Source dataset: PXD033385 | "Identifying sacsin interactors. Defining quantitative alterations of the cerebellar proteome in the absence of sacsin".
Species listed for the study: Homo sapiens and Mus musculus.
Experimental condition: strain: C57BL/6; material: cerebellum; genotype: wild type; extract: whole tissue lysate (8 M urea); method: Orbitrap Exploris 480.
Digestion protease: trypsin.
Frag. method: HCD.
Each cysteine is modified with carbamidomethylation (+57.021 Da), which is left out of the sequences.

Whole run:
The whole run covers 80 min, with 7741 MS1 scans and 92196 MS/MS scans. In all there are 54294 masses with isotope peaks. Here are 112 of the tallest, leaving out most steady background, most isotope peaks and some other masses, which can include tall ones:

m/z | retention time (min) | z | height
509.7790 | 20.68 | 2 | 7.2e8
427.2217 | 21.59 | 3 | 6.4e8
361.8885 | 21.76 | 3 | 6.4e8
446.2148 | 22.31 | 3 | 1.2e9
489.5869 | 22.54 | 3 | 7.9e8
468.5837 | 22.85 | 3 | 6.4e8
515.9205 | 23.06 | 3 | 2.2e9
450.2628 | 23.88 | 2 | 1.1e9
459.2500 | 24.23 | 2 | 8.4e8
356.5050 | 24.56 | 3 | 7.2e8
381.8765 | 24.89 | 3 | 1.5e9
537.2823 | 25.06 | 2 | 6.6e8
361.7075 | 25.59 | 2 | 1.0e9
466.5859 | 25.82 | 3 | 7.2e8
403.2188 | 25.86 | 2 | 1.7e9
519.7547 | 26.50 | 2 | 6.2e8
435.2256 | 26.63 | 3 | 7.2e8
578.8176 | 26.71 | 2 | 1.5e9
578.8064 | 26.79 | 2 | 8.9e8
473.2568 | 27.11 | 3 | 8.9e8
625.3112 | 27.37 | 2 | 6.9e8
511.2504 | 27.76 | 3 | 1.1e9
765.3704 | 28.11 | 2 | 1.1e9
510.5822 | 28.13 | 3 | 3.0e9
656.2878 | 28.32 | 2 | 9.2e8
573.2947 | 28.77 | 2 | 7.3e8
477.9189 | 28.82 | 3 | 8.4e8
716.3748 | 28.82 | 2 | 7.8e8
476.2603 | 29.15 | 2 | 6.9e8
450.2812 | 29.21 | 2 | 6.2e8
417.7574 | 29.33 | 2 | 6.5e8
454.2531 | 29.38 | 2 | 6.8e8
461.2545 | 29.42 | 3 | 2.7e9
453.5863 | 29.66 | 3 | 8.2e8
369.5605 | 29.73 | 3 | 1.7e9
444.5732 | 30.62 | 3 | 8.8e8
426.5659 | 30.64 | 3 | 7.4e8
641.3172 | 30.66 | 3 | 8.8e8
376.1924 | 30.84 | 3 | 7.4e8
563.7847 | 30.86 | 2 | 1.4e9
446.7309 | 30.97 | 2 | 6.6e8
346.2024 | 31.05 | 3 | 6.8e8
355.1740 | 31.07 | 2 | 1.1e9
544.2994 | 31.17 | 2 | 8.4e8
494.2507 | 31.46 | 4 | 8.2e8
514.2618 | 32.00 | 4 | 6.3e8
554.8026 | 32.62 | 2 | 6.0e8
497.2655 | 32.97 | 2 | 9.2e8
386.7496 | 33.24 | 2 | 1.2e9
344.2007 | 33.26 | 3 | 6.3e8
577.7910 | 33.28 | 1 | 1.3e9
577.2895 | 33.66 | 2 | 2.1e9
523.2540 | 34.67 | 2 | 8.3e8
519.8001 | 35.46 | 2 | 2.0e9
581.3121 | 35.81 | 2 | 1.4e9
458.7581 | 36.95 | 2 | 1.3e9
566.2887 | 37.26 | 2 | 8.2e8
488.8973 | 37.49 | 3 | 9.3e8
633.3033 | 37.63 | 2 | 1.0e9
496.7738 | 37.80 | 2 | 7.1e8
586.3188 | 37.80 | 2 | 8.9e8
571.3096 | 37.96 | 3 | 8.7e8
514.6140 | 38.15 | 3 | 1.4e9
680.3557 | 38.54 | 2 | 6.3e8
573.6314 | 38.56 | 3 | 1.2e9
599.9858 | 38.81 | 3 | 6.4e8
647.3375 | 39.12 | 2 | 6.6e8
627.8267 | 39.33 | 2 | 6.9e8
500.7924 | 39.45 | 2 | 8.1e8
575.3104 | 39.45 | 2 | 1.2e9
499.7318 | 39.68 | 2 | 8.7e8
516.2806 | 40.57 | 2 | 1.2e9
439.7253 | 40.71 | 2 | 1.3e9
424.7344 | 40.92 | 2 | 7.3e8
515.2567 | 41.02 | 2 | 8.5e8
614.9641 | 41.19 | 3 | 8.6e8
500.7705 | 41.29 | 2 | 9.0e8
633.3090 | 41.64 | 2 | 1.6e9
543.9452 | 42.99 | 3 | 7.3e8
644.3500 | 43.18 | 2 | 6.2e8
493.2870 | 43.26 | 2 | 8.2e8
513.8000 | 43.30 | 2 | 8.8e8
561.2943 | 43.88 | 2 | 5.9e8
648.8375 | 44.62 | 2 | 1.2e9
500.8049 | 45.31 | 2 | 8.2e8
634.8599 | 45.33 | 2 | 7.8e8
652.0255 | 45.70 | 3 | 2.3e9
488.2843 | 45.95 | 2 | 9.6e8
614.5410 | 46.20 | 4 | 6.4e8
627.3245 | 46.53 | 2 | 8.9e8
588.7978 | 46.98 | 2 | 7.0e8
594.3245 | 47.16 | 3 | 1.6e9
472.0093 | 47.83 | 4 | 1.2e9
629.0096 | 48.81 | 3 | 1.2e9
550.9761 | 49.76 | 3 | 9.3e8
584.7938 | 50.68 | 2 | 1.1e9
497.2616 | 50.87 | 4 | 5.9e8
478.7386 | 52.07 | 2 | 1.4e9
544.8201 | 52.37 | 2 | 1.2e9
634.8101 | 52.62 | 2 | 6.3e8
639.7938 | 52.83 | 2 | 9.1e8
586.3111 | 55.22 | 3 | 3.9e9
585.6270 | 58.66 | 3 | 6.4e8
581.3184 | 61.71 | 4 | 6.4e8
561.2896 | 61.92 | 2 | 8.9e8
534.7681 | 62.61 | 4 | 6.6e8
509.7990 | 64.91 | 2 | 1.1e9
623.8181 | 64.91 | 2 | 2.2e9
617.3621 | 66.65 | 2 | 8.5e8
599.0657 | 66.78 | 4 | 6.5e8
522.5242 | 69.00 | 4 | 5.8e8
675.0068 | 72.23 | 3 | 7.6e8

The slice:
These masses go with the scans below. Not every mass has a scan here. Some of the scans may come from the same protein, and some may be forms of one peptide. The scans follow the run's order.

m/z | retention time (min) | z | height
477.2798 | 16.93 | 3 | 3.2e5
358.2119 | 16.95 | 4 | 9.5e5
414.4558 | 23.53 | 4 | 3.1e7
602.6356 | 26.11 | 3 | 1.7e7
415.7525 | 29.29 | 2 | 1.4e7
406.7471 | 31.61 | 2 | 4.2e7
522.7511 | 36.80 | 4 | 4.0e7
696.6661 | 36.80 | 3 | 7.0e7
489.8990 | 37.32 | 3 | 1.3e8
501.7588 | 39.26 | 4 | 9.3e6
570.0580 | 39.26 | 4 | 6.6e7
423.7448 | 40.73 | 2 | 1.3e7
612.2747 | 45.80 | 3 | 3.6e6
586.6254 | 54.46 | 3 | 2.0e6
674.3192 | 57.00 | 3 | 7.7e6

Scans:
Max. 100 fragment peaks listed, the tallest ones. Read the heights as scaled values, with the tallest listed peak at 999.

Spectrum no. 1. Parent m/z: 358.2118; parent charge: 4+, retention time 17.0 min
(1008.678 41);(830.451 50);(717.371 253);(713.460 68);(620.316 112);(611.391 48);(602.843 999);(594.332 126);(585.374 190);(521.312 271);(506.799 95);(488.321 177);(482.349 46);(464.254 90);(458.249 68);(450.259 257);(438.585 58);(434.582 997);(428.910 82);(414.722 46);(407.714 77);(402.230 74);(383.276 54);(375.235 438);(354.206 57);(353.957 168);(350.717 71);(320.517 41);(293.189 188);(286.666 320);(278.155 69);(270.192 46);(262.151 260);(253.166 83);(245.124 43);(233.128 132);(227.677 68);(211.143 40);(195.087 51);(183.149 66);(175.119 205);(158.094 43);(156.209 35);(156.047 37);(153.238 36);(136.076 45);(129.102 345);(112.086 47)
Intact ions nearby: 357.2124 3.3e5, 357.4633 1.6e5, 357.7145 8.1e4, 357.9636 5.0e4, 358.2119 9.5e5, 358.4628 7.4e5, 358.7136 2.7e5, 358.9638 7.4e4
Fragment matches:
m/z 112.086: Imm-R-NH3
m/z 136.076: Imm-Y
m/z 158.094: y1-NH3
m/z 175.119: y1
m/z 183.149: internal-PL-CO
m/z 211.143: internal-PL
m/z 245.124: y2-NH3
m/z 262.151: y2
m/z 293.189: y5^2
m/z 353.957: prec-NH3^4
m/z 354.206: prec-NH3^4 13C
m/z 375.235: y3
m/z 402.230: y10^3
m/z 414.722: b7-NH3^2
m/z 434.582: y11^3
m/z 488.321: y4
m/z 521.312: y9^2
m/z 585.374: y5
m/z 594.332: y10-NH3^2
m/z 602.843: y10^2
m/z 713.460: y6
m/z 717.371: b6
Call: KPYGRDKPLISR
Reliability: very high, 99%
Source protein: Calcium-transporting ATPase (Atp2b3, Q0VF55)

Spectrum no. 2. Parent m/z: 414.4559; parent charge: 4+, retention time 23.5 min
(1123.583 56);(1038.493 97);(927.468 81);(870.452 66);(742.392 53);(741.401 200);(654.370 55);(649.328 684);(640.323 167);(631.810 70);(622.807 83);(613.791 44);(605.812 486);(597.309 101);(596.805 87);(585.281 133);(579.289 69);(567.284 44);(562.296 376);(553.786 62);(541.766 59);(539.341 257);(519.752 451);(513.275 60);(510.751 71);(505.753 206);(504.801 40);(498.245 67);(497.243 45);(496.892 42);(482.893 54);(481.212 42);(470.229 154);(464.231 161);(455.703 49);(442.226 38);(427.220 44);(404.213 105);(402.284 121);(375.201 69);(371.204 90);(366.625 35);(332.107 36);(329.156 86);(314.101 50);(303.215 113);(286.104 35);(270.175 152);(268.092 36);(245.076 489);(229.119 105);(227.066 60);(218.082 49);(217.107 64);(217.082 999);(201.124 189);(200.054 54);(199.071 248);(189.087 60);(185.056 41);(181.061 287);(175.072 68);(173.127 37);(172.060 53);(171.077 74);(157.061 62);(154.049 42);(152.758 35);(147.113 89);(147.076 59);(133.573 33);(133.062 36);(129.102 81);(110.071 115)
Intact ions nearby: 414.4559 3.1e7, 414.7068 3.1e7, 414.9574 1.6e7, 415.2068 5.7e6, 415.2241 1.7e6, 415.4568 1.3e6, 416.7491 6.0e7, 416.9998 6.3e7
Fragment matches:
m/z 110.071: Imm-H
m/z 129.102: y1-H2O
m/z 147.076: internal-SS-CO
m/z 147.113: y1
m/z 157.061: internal-SS-H2O
m/z 175.072: internal-SS
m/z 189.087: internal-ES-CO
m/z 199.071: internal-ES-H2O
m/z 201.124: a2
m/z 217.082: internal-ES
m/z 227.066: internal-DE-H2O
m/z 229.119: b2
m/z 245.076: internal-DE
m/z 270.175: y4^2
m/z 303.215: y2
m/z 314.101: internal-DES-H2O
m/z 332.107: internal-DES
m/z 371.204: y6^2
m/z 375.201: y10^3
m/z 402.284: y3
m/z 404.213: y11^3
m/z 427.220: y7-NH3^2
m/z 464.231: y8^2
m/z 497.243: y9-NH3^2
m/z 505.753: y9^2
m/z 539.341: y4
m/z 553.786: y10-NH3^2
m/z 562.296: y10^2
m/z 596.805: y11-H2O^2
m/z 597.309: y11-NH3^2
m/z 605.812: y11^2
m/z 640.323: y12-H2O^2
m/z 649.328: y12^2
m/z 654.370: y5
m/z 741.401: y6
m/z 870.452: y7
m/z 927.468: y8
m/z 1123.583: y10
Call: IDESSLT(-18.01)GESDHVRK
Reliability: high, 90%
Source protein: Calcium-transporting ATPase (Atp2b3, Q0VF55)

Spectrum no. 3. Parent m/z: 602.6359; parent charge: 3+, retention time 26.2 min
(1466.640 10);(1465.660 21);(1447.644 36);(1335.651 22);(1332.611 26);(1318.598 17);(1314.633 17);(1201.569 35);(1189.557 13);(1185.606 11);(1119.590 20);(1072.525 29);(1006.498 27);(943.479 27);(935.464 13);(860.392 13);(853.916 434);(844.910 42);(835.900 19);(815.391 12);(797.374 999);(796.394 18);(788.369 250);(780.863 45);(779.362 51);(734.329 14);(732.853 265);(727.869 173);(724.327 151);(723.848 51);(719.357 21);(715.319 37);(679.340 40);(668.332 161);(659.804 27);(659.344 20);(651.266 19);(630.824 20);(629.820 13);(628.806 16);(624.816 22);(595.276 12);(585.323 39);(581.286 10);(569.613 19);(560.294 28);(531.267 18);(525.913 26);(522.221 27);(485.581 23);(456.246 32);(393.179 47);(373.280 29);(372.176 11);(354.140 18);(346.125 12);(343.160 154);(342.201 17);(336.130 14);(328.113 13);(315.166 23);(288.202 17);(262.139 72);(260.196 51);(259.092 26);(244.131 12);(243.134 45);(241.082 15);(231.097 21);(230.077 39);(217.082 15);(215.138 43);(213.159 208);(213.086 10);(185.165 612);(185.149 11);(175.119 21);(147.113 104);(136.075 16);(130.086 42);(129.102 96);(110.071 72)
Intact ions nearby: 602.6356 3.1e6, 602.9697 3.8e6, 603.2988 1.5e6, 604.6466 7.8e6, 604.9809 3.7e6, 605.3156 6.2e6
Fragment matches:
m/z 129.102: y1-H2O
m/z 130.086: y1-NH3
m/z 147.113: y1
m/z 185.165: a2
m/z 213.159: b2
m/z 215.138: internal-LE-CO
m/z 217.082: internal-ES
m/z 231.097: internal-EE-CO
m/z 241.082: internal-EE-H2O
m/z 243.134: internal-LE
m/z 244.131: y2-H2O
m/z 259.092: internal-EE
m/z 262.139: y2
m/z 328.113: internal-EES-H2O
m/z 342.201: b3
m/z 346.125: internal-EES
m/z 372.176: internal-LEE
m/z 393.179: y3
m/z 522.221: y4
m/z 560.294: y9^2
m/z 569.613: y14^3
m/z 624.816: y10^2
m/z 651.266: y5
m/z 668.332: y11^2
m/z 723.848: y12-H2O^2
m/z 732.853: y12^2
m/z 779.362: y6
m/z 788.369: y13-H2O^2
m/z 797.374: y13^2
m/z 844.910: y14-H2O^2
m/z 853.916: y14^2
m/z 935.464: y7
m/z 1006.498: y8
m/z 1119.590: y9
m/z 1335.651: y11
Call: VLEESELARKEEMDK
Reliability: very high, 99%
Source protein: Neurabin-2 (Ppp1r9b, Q6R891)

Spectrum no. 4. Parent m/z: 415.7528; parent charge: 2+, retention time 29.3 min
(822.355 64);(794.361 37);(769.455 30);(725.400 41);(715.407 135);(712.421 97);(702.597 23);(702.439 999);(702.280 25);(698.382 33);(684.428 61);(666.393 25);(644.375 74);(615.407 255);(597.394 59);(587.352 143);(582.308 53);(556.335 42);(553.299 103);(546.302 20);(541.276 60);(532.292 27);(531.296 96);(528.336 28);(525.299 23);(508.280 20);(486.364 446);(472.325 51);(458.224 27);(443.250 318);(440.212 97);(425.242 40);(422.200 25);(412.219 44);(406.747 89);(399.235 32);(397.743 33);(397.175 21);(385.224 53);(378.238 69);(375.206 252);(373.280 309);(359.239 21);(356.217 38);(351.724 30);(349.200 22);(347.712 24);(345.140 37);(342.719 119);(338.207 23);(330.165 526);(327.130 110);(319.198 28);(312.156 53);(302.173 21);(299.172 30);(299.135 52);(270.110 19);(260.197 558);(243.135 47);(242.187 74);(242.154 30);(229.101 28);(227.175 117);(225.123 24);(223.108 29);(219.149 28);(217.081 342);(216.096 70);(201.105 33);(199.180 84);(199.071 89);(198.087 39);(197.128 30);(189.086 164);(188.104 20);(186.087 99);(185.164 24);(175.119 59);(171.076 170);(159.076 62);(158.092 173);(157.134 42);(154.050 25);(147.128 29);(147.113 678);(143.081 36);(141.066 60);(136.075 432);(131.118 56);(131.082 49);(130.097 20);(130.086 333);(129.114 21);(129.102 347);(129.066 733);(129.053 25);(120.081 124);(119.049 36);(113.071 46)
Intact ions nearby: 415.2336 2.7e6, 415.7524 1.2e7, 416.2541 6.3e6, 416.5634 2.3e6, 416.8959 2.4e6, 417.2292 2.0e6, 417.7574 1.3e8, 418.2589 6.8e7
Fragment matches:
m/z 129.066: b2
m/z 129.102: y1-H2O
m/z 130.086: y1-NH3
m/z 131.082: internal-AS-CO
m/z 141.066: internal-AS-H2O
m/z 147.113: y1
m/z 159.076: internal-AS
m/z 188.104: a3
m/z 189.086: internal-SE-CO
m/z 198.087: b3-H2O
m/z 199.071: internal-SE-H2O
m/z 199.180: internal-IL-CO
m/z 216.096: b3
m/z 217.081: internal-SE
m/z 225.123: internal-EI-H2O
m/z 227.175: internal-IL
m/z 242.187: y2-H2O
m/z 243.135: internal-EI
m/z 260.197: y2
m/z 312.156: internal-SEI-H2O
m/z 327.130: b4-H2O
m/z 330.165: internal-SEI
m/z 338.207: internal-EIL-H2O
m/z 342.719: y6-H2O^2
m/z 345.140: b4
m/z 351.724: y6^2
m/z 356.217: internal-EIL
m/z 373.280: y3
m/z 378.238: y7-H2O^2
m/z 406.747: prec-H2O^2
m/z 440.212: b5-H2O
m/z 443.250: internal-SEIL
m/z 458.224: b5
m/z 486.364: y4
m/z 553.299: b6-H2O
m/z 597.394: y5-H2O
m/z 615.407: y5
m/z 684.428: y6-H2O
m/z 702.439: y6
Call: GASEILLK
Reliability: low, 50%
Next best: GASEIILK [low, 50%]
Source protein: Calcium-transporting ATPase (Atp2b3, Q0VF55) (or a close relative)

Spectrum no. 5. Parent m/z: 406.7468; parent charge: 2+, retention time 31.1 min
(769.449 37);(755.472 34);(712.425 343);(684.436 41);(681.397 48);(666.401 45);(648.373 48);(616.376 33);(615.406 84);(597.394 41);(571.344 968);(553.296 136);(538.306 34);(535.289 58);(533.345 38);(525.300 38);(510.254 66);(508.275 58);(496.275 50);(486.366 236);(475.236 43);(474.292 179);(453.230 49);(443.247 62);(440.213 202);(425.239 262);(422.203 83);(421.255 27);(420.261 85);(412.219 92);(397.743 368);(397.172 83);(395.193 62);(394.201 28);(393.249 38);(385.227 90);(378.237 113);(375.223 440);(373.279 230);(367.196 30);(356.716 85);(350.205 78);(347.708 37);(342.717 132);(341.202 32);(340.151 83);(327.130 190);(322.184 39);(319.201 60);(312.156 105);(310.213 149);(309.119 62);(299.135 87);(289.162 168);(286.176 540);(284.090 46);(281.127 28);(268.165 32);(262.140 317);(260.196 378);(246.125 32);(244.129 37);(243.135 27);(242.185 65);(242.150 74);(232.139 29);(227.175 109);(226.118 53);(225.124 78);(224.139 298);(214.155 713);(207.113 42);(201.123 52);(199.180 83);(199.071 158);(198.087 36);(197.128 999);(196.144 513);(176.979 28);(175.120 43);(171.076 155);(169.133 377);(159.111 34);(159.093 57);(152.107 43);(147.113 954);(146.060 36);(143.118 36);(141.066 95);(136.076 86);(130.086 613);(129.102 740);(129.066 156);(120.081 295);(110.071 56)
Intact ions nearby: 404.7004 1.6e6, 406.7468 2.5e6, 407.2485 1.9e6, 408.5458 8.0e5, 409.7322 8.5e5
Fragment matches:
m/z 129.066: b2
m/z 129.102: y1-H2O
m/z 130.086: y1-NH3
m/z 147.113: y1
m/z 198.087: b3
m/z 242.185: y2-H2O
m/z 260.196: y2
m/z 299.135: a4
m/z 309.119: b4-H2O
m/z 312.156: internal-S(-18.01)EI
m/z 327.130: b4
m/z 342.717: y6^2
m/z 373.279: y3
m/z 378.237: y7^2
m/z 397.743: prec-H2O^2
m/z 412.219: a5
m/z 422.203: b5-H2O
m/z 425.239: internal-S(-18.01)EIL
m/z 440.213: b5
m/z 486.366: y4
m/z 525.300: a6
m/z 535.289: b6-H2O
m/z 553.296: b6
m/z 597.394: y5-H2O
m/z 615.406: y5
m/z 648.373: b7-H2O
m/z 684.436: y6
m/z 755.472: y7
Call: GAS(-18.01)EILLK
Reliability: low, 60%
Next best: GAS(-18.01)EIILK [very low, 25%]
Source protein: Calcium-transporting ATPase (Atp2b3, Q0VF55) (or a close relative)

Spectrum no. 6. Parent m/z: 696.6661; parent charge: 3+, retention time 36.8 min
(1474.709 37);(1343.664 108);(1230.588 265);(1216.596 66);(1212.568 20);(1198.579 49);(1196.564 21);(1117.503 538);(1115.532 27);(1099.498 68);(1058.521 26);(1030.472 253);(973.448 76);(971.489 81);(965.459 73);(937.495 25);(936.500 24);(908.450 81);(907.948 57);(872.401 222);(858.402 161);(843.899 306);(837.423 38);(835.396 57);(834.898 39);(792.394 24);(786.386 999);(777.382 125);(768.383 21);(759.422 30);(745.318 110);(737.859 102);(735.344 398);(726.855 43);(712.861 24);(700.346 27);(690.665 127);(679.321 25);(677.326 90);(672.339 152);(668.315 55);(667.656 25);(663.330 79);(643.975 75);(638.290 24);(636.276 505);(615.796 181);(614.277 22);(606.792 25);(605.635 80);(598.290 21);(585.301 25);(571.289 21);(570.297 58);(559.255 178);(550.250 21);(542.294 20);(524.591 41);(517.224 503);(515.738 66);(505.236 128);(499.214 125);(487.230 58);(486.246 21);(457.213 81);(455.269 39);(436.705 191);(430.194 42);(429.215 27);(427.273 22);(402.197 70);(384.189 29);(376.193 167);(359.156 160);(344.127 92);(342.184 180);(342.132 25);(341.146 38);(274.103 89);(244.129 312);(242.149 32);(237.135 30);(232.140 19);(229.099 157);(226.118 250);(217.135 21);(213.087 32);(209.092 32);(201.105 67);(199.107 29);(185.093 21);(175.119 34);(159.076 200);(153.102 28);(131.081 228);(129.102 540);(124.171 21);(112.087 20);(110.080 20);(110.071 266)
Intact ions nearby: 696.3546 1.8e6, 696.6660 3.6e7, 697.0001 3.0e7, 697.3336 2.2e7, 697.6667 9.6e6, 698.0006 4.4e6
Fragment matches:
m/z 110.071: Imm-H
m/z 112.087: Imm-R-NH3
m/z 131.081: a2
m/z 159.076: b2
m/z 175.119: y1
m/z 185.093: internal-DP-CO
m/z 201.105: internal-PM-CO
m/z 213.087: internal-DP
m/z 229.099: internal-PM
m/z 232.140: y2
m/z 237.135: internal-HV
m/z 244.129: internal-DK
m/z 274.103: b3
m/z 342.184: internal-PML
m/z 344.127: internal-DPM
m/z 359.156: internal-DKD
m/z 376.193: y4
m/z 384.189: b4-H2O
m/z 402.197: b4
m/z 430.194: internal-ADKD
m/z 436.705: y8^2
m/z 455.269: internal-PMLL
m/z 457.213: internal-DPML
m/z 486.246: b9^2
m/z 487.230: y9^2
m/z 499.214: b5-H2O
m/z 505.236: y5
m/z 515.738: y10^2
m/z 517.224: b5
m/z 550.250: y11-H2O^2
m/z 559.255: y11^2
m/z 605.635: y17^3
m/z 606.792: y12-H2O^2
m/z 614.277: b6
m/z 615.796: y12^2
m/z 636.276: y6
m/z 643.975: y18^3
m/z 663.330: y13-H2O^2
m/z 667.656: y19^3
m/z 668.315: b13-H2O^2
m/z 672.339: y13^2
m/z 677.326: b13^2
m/z 690.665: prec-H2O^3
m/z 726.855: b14^2
m/z 735.344: y7
m/z 737.859: y14^2
m/z 745.318: b7
m/z 777.382: y15-H2O^2
m/z 786.386: y15^2
m/z 834.898: y16-H2O^2
m/z 835.396: y16-H2O^2 13C
m/z 843.899: y16^2
m/z 858.402: b8
m/z 872.401: y8
m/z 907.948: y17^2
m/z 908.450: y17^2 13C
m/z 965.459: y18^2
m/z 971.489: b9
m/z 973.448: y9
m/z 1030.472: y10
m/z 1058.521: b10
m/z 1099.498: y11-H2O
m/z 1115.532: b11
m/z 1117.503: y11
m/z 1198.579: b12-H2O
m/z 1212.568: y12-H2O
m/z 1216.596: b12
m/z 1230.588: y12
m/z 1343.664: y13
m/z 1474.709: y14
Call: SADKDPMLLSGTHVMEGSGR
Reliability: very high, 99%
Source protein: Calcium-transporting ATPase (Atp2b3, Q0VF55)

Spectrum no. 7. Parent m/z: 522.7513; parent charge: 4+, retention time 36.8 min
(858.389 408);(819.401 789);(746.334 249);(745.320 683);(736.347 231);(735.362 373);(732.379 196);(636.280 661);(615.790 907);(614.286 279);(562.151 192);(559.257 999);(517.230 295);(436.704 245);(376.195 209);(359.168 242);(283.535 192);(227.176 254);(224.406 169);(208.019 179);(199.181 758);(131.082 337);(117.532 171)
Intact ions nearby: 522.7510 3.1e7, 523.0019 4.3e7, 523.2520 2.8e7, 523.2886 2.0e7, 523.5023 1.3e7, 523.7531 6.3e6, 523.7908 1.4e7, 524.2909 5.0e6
The same neutral mass as scan 6, at another charge and at about the same time. Recurring here: scan 6's b6, b7, b8, y4, y6, y8^2, y11^2 and y12^2.
Fragment matches:
m/z 131.082: a2
m/z 199.181: internal-LL-CO
m/z 227.176: internal-LL
m/z 359.168: y4-NH3
m/z 376.195: y4
m/z 436.704: y8^2
m/z 517.230: b5
m/z 559.257: y11^2
m/z 614.286: b6
m/z 615.790: y12^2
m/z 636.280: y6
m/z 745.320: b7
m/z 858.389: b8
Call: SADKDPMLLSGTHVMEGSGR
Reliability: high, 90%
Source protein: Calcium-transporting ATPase (Atp2b3, Q0VF55)

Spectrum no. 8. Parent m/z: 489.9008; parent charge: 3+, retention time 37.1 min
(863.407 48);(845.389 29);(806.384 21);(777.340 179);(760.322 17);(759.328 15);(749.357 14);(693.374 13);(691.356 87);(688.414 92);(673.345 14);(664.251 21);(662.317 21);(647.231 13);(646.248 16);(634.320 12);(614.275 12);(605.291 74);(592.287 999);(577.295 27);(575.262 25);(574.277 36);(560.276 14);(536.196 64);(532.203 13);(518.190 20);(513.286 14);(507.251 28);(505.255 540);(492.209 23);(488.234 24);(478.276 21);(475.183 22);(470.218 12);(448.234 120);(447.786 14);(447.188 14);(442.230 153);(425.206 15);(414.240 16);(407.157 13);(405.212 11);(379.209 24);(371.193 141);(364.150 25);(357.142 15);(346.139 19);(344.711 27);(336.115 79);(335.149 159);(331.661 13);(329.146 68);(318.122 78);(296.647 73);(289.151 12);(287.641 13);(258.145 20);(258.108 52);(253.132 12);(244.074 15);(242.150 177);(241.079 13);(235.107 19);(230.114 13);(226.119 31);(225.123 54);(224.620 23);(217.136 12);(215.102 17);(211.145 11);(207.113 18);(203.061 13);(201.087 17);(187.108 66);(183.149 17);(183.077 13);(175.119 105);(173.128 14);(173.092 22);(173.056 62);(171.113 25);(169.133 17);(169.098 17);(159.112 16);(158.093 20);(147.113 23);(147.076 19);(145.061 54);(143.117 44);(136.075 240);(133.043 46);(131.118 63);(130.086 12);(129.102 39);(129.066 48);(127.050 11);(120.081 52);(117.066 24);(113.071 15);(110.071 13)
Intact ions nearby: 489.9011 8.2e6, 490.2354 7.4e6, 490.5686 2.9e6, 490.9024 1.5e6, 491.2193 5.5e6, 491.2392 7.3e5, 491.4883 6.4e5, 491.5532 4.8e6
Fragment matches:
m/z 117.066: internal-SG-CO
m/z 127.050: internal-SG-H2O
m/z 133.043: Imm-C(cam)
m/z 136.075: Imm-Y
m/z 143.117: internal-GL-CO
m/z 145.061: internal-SG
m/z 158.093: y1-NH3
m/z 159.112: internal-VS-CO
m/z 169.098: internal-VS-H2O
m/z 171.113: internal-GL
m/z 173.056: internal-GD
m/z 173.092: internal-EA-CO
m/z 175.119: y1
m/z 183.077: internal-EA-H2O
m/z 187.108: internal-VS
m/z 201.087: internal-EA
m/z 207.113: internal-AY-CO
m/z 215.102: internal-DV
m/z 224.620: y3^2
m/z 225.123: b2-NH3
m/z 230.114: internal-QE-CO
m/z 235.107: internal-AY
m/z 242.150: b2
m/z 253.132: y4^2
m/z 258.108: internal-QE
m/z 258.145: internal-SGL
m/z 287.641: y5-H2O^2
m/z 296.647: y5^2
m/z 318.122: y2-NH3
m/z 329.146: internal-QEA
m/z 335.149: y2
m/z 346.139: internal-EAY-H2O
m/z 364.150: internal-EAY
m/z 371.193: b3
m/z 407.157: internal-AYGD
m/z 425.206: b4-NH3
m/z 442.230: b4
m/z 448.234: y3
m/z 492.209: internal-QEAY
m/z 505.255: y4
m/z 574.277: y5-H2O
m/z 575.262: y5-NH3
m/z 577.295: a5
m/z 592.287: y5
m/z 605.291: b5
m/z 634.320: a6
m/z 662.317: b6
m/z 673.345: y6-H2O
m/z 691.356: y6
m/z 759.328: b7-H2O
m/z 777.340: b7
m/z 806.384: y7
m/z 845.389: y8-H2O
m/z 863.407: y8
Call: IQEAYGDVSGLCR
Reliability: very high, 99%
Source protein: Calcium-transporting ATPase (Atp2b3, Q0VF55)

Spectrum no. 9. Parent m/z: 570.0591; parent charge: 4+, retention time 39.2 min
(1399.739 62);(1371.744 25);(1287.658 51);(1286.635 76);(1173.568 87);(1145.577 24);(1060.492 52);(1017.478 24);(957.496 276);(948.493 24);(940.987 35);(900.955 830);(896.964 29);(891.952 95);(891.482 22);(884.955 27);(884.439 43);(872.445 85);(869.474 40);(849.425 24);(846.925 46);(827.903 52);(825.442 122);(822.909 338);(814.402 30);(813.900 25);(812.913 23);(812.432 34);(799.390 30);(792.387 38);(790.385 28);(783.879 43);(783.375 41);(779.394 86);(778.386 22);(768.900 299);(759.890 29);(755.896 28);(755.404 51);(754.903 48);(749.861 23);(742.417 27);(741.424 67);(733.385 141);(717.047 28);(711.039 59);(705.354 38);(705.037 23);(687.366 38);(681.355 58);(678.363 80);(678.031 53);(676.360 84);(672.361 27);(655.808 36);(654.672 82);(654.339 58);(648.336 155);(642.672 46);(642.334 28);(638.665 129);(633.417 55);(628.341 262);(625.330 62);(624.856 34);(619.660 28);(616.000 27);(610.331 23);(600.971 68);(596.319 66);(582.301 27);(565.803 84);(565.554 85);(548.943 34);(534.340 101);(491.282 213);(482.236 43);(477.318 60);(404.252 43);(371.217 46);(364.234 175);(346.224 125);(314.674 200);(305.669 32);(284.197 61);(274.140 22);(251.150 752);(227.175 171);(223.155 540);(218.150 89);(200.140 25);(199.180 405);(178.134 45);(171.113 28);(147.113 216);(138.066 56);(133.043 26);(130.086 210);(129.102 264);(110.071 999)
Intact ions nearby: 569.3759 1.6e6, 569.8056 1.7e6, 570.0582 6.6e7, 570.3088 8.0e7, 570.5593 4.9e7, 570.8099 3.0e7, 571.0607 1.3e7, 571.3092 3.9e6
Fragment matches:
m/z 110.071: Imm-H
m/z 129.102: y1-H2O
m/z 130.086: y1-NH3
m/z 133.043: Imm-C(cam)
m/z 147.113: y1
m/z 171.113: internal-IG
m/z 199.180: internal-LI-CO
m/z 200.140: y2-H2O
m/z 218.150: y2
m/z 223.155: a2
m/z 227.175: internal-LI
m/z 251.150: b2
m/z 274.140: internal-VSS
m/z 284.197: internal-IIG
m/z 305.669: y6-H2O^2
m/z 314.674: y6^2
m/z 346.224: b3-H2O
m/z 364.234: b3
m/z 371.217: y7^2
m/z 404.252: y4
m/z 477.318: b4
m/z 491.282: y5
m/z 534.340: b5
m/z 548.943: y16^3
m/z 565.554: prec-H2O^4
m/z 565.803: prec-NH3^4
m/z 596.319: b17^3
m/z 600.971: y18^3
m/z 610.331: y6-H2O
m/z 624.856: b12^2
m/z 625.330: b18^3
m/z 628.341: y6
m/z 638.665: y19^3
m/z 654.339: b19^3
m/z 654.672: b19^3 13C
m/z 676.360: y20^3
m/z 678.363: y13^2
m/z 687.366: b20^3
m/z 711.039: b21^3
m/z 733.385: b14^2
m/z 741.424: y7
m/z 759.890: b15-H2O^2
m/z 768.900: b15^2
m/z 779.394: y15^2
m/z 813.900: y16-H2O^2
m/z 814.402: y16-NH3^2
m/z 822.909: y16^2
m/z 825.442: b16^2
m/z 872.445: y17^2
m/z 891.952: y18-H2O^2
m/z 900.955: y18^2
m/z 948.493: y19-H2O^2
m/z 957.496: y19^2
Call: HLIIGVSSDRGLCGAIHSSVAK
Reliability: very high, 99%
Source protein: ATP synthase F(1) complex subunit gamma, mitochondrial (Atp5f1c, Q91VR2)

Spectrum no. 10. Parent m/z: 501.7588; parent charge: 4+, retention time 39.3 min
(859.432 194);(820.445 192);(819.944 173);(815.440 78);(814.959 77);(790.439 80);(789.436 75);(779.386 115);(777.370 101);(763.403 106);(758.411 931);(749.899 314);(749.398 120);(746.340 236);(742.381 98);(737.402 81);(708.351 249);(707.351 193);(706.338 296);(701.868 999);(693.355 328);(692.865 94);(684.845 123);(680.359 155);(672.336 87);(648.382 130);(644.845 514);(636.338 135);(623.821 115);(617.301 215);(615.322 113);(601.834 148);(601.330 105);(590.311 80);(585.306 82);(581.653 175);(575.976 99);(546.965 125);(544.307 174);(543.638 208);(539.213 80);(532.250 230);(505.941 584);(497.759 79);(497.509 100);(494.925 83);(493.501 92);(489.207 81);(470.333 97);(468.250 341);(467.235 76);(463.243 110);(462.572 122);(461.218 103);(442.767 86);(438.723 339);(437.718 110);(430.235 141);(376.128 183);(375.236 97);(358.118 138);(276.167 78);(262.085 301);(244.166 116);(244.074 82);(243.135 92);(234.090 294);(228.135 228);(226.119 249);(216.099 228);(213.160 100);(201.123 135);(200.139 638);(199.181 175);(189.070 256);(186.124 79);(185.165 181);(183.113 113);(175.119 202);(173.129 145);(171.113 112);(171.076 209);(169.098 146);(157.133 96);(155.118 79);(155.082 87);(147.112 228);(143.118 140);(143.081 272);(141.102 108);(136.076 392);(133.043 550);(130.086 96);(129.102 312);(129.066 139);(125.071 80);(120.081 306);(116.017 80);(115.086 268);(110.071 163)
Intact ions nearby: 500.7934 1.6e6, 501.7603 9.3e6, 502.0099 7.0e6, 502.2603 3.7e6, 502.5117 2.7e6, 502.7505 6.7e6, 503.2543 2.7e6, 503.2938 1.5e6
Fragment matches:
m/z 120.081: Imm-F
m/z 133.043: a1
m/z 175.119: y1
m/z 200.139: internal-NI-CO
m/z 216.099: internal-TN
m/z 228.135: internal-NI
m/z 234.090: a2
m/z 243.135: internal-EL
m/z 244.074: b2-H2O
m/z 262.085: b2
m/z 358.118: b3-H2O
m/z 376.128: b3
m/z 430.235: y11^3
m/z 442.767: y7-NH3^2
m/z 461.218: a4
m/z 468.250: y12^3
m/z 489.207: b4
m/z 497.509: prec-NH3^4
m/z 497.759: prec-NH3^4 13C
m/z 505.941: y13^3
m/z 543.638: y14^3
m/z 544.307: y9^2
m/z 581.653: y15^3
m/z 601.330: y10^2
m/z 601.834: y10^2 13C
m/z 636.338: y11-NH3^2
m/z 644.845: y11^2
m/z 692.865: y12-H2O^2
m/z 693.355: y12-NH3^2
m/z 701.868: y12^2
m/z 706.338: b13-H2O^2
m/z 749.398: y13-H2O^2
m/z 749.899: y13-NH3^2
m/z 758.411: y13^2
m/z 814.959: y14^2
Call: CTNILNSNGELRGFRPR
Reliability: very high, 99%
Source protein: Calcium-transporting ATPase (Atp2b3, Q0VF55)
Looks chimeric with: AGPAWM(+15.99)VTR/2 at m/z 502.75, with b2 129.066, b3 226.119, y2 276.167, y3 375.236, y5 708.351, y6 779.386

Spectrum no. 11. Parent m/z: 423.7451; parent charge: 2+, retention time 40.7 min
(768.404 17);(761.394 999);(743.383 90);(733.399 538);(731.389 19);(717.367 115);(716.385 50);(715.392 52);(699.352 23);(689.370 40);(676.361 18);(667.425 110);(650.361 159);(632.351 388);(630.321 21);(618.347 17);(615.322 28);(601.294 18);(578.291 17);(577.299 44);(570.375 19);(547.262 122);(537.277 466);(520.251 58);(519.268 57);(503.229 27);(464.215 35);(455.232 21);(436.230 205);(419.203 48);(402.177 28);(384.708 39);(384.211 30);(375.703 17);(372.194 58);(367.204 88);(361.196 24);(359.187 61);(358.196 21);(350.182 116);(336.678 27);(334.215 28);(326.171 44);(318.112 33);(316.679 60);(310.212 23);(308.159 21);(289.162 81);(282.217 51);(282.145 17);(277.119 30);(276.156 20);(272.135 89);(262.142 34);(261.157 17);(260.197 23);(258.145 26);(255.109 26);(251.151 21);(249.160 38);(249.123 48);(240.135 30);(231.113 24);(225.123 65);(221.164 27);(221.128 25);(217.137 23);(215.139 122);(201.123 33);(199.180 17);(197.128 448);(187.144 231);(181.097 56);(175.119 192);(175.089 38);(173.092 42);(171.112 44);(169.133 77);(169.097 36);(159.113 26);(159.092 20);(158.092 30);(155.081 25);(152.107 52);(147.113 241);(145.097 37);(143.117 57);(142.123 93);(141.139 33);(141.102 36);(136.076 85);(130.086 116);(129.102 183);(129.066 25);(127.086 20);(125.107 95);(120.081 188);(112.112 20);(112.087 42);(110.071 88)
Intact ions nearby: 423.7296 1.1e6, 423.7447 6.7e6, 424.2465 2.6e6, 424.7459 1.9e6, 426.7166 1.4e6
Fragment matches: -
Call: unidentified

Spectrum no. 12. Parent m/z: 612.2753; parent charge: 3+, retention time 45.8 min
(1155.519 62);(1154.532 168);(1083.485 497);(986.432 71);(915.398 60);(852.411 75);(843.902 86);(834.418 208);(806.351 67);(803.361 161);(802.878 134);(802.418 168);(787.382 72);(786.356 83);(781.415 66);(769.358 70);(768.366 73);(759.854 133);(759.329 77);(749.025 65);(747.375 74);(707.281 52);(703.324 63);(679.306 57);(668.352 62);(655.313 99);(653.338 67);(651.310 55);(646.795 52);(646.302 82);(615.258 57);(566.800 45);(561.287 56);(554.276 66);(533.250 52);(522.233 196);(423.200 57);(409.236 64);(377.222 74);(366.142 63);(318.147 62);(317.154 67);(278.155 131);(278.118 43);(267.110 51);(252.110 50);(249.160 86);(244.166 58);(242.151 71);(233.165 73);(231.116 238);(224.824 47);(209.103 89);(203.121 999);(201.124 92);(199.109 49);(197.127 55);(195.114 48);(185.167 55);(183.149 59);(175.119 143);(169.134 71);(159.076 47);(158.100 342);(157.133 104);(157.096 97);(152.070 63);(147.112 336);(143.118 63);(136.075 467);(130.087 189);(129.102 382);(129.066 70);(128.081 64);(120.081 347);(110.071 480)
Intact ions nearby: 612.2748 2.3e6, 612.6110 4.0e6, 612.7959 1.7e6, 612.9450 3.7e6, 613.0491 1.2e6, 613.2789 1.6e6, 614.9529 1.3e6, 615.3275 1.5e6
Fragment matches:
m/z 110.071: Imm-H
m/z 129.102: y1-H2O
m/z 130.087: y1-NH3
m/z 136.075: Imm-Y
m/z 147.112: y1
m/z 203.121: a2
m/z 209.103: internal-HA
m/z 231.116: b2
m/z 267.110: internal-EH
m/z 278.155: y2
m/z 318.147: b3
m/z 377.222: y3
m/z 533.250: y9-H2O^2
m/z 646.302: y11^2
m/z 655.313: y5
m/z 759.329: y13^2
m/z 786.356: y6
m/z 915.398: y7
m/z 986.432: y8
m/z 1083.485: y9
m/z 1154.532: y10
Call: MVSPEHAPAEMYDVMK
Reliability: very high, 99%
Source protein: Mast/stem cell growth factor receptor Kit (Kit, P05532)

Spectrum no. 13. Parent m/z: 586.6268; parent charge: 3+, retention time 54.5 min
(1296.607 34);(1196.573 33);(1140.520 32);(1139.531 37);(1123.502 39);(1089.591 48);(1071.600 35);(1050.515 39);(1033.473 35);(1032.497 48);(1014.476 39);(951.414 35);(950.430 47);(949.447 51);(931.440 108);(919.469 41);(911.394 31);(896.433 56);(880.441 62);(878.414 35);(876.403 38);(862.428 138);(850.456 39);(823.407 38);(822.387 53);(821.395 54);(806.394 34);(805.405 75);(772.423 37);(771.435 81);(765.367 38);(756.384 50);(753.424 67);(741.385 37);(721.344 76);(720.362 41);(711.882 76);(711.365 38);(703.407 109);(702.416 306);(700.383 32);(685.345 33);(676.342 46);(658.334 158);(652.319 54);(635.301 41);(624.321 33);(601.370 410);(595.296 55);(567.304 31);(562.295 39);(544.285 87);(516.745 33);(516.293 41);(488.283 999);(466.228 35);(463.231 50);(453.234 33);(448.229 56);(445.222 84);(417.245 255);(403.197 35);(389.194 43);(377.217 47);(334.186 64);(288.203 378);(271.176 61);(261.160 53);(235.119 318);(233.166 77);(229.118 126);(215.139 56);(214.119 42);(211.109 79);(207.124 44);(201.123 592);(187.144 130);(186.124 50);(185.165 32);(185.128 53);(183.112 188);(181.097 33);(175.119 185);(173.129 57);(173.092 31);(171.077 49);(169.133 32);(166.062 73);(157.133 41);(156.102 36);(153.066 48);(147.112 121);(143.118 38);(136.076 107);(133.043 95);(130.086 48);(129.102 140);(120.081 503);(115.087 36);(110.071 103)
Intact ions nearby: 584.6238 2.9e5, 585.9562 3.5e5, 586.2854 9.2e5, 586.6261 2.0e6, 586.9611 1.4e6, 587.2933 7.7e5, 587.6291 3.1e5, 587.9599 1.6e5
Fragment matches: -
Call: no reliable match

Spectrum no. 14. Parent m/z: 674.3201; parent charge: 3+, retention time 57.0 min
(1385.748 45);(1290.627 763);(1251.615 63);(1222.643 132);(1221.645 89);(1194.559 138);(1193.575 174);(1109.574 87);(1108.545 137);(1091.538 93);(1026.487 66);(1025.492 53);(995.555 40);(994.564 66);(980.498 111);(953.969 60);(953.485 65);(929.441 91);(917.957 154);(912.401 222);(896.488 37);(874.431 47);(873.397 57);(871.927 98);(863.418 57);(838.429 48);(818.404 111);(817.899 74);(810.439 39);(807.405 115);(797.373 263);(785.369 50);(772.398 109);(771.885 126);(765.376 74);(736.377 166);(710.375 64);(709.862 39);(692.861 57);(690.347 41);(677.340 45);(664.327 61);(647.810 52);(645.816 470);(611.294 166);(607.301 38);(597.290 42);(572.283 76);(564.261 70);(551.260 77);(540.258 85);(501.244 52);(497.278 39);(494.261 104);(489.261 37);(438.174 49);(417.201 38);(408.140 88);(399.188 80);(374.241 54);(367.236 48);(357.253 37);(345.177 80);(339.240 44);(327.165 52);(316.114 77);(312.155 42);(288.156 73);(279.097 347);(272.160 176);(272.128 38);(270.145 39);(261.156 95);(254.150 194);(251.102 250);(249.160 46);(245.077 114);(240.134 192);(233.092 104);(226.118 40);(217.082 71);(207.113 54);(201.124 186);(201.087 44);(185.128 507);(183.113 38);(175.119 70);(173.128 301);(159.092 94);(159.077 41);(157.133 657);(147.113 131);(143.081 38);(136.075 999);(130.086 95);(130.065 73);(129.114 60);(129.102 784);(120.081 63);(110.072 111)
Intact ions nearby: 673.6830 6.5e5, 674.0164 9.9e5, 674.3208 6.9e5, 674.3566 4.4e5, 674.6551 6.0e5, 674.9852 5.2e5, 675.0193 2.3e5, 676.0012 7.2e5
Fragment matches:
m/z 120.081: Imm-F
m/z 129.102: y1-H2O
m/z 130.086: y1-NH3
m/z 136.075: Imm-Y
m/z 147.113: y1
m/z 251.102: a2
m/z 261.156: y2
m/z 279.097: b2
m/z 316.114: internal-DEA
m/z 374.241: y3
m/z 408.140: b3
m/z 489.261: y4
m/z 692.861: y11^2
m/z 736.377: y12^2
m/z 765.376: y6
m/z 771.885: y13^2
m/z 807.405: y14^2
m/z 863.418: y15-NH3^2
m/z 871.927: y15^2
m/z 929.441: y16^2
m/z 980.498: y8
m/z 1091.538: y9-NH3
m/z 1108.545: y9
m/z 1221.645: y10
m/z 1222.643: y10 13C
Call: YDEAASYIQSKFEDLNK
Reliability: very high, 99%
Source protein: Guanine nucleotide-binding protein G(i) subunit alpha-2 (Gnai2, P08752)

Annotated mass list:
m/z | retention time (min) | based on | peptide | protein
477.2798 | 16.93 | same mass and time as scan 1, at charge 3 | KPYGRDKPLISR | Atp2b3
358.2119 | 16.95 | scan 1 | KPYGRDKPLISR | Atp2b3
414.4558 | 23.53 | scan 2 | IDESSLT(-18.01)GESDHVRK | Atp2b3
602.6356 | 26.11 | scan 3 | VLEESELARKEEMDK | Ppp1r9b
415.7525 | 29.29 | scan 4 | GASEILLK (I or L uncertain) | Atp2b3 (or a close relative)
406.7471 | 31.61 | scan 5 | GAS(-18.01)EILLK (I or L uncertain) | Atp2b3 (or a close relative)
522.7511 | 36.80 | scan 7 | SADKDPMLLSGTHVMEGSGR | Atp2b3
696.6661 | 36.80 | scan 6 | SADKDPMLLSGTHVMEGSGR | Atp2b3
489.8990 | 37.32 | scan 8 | IQEAYGDVSGLCR | Atp2b3
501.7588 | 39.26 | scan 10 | CTNILNSNGELRGFRPR | Atp2b3
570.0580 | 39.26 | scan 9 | HLIIGVSSDRGLCGAIHSSVAK | Atp5f1c
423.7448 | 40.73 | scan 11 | unknown | -
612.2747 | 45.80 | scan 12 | MVSPEHAPAEMYDVMK | Kit
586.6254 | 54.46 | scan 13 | unknown | -
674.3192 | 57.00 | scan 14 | YDEAASYIQSKFEDLNK | Gnai2

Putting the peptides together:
- Scans 1, 2, 4, 5, 6, 7, 8 and 10: 6 peptides of Calcium-transporting ATPase (Atp2b3, Q0VF55). These scans cover residues 49-61, 239-273, 600-607, 609-625 and 912-923 of its 1220 residues. 1 of the peptides could also come from a close relative.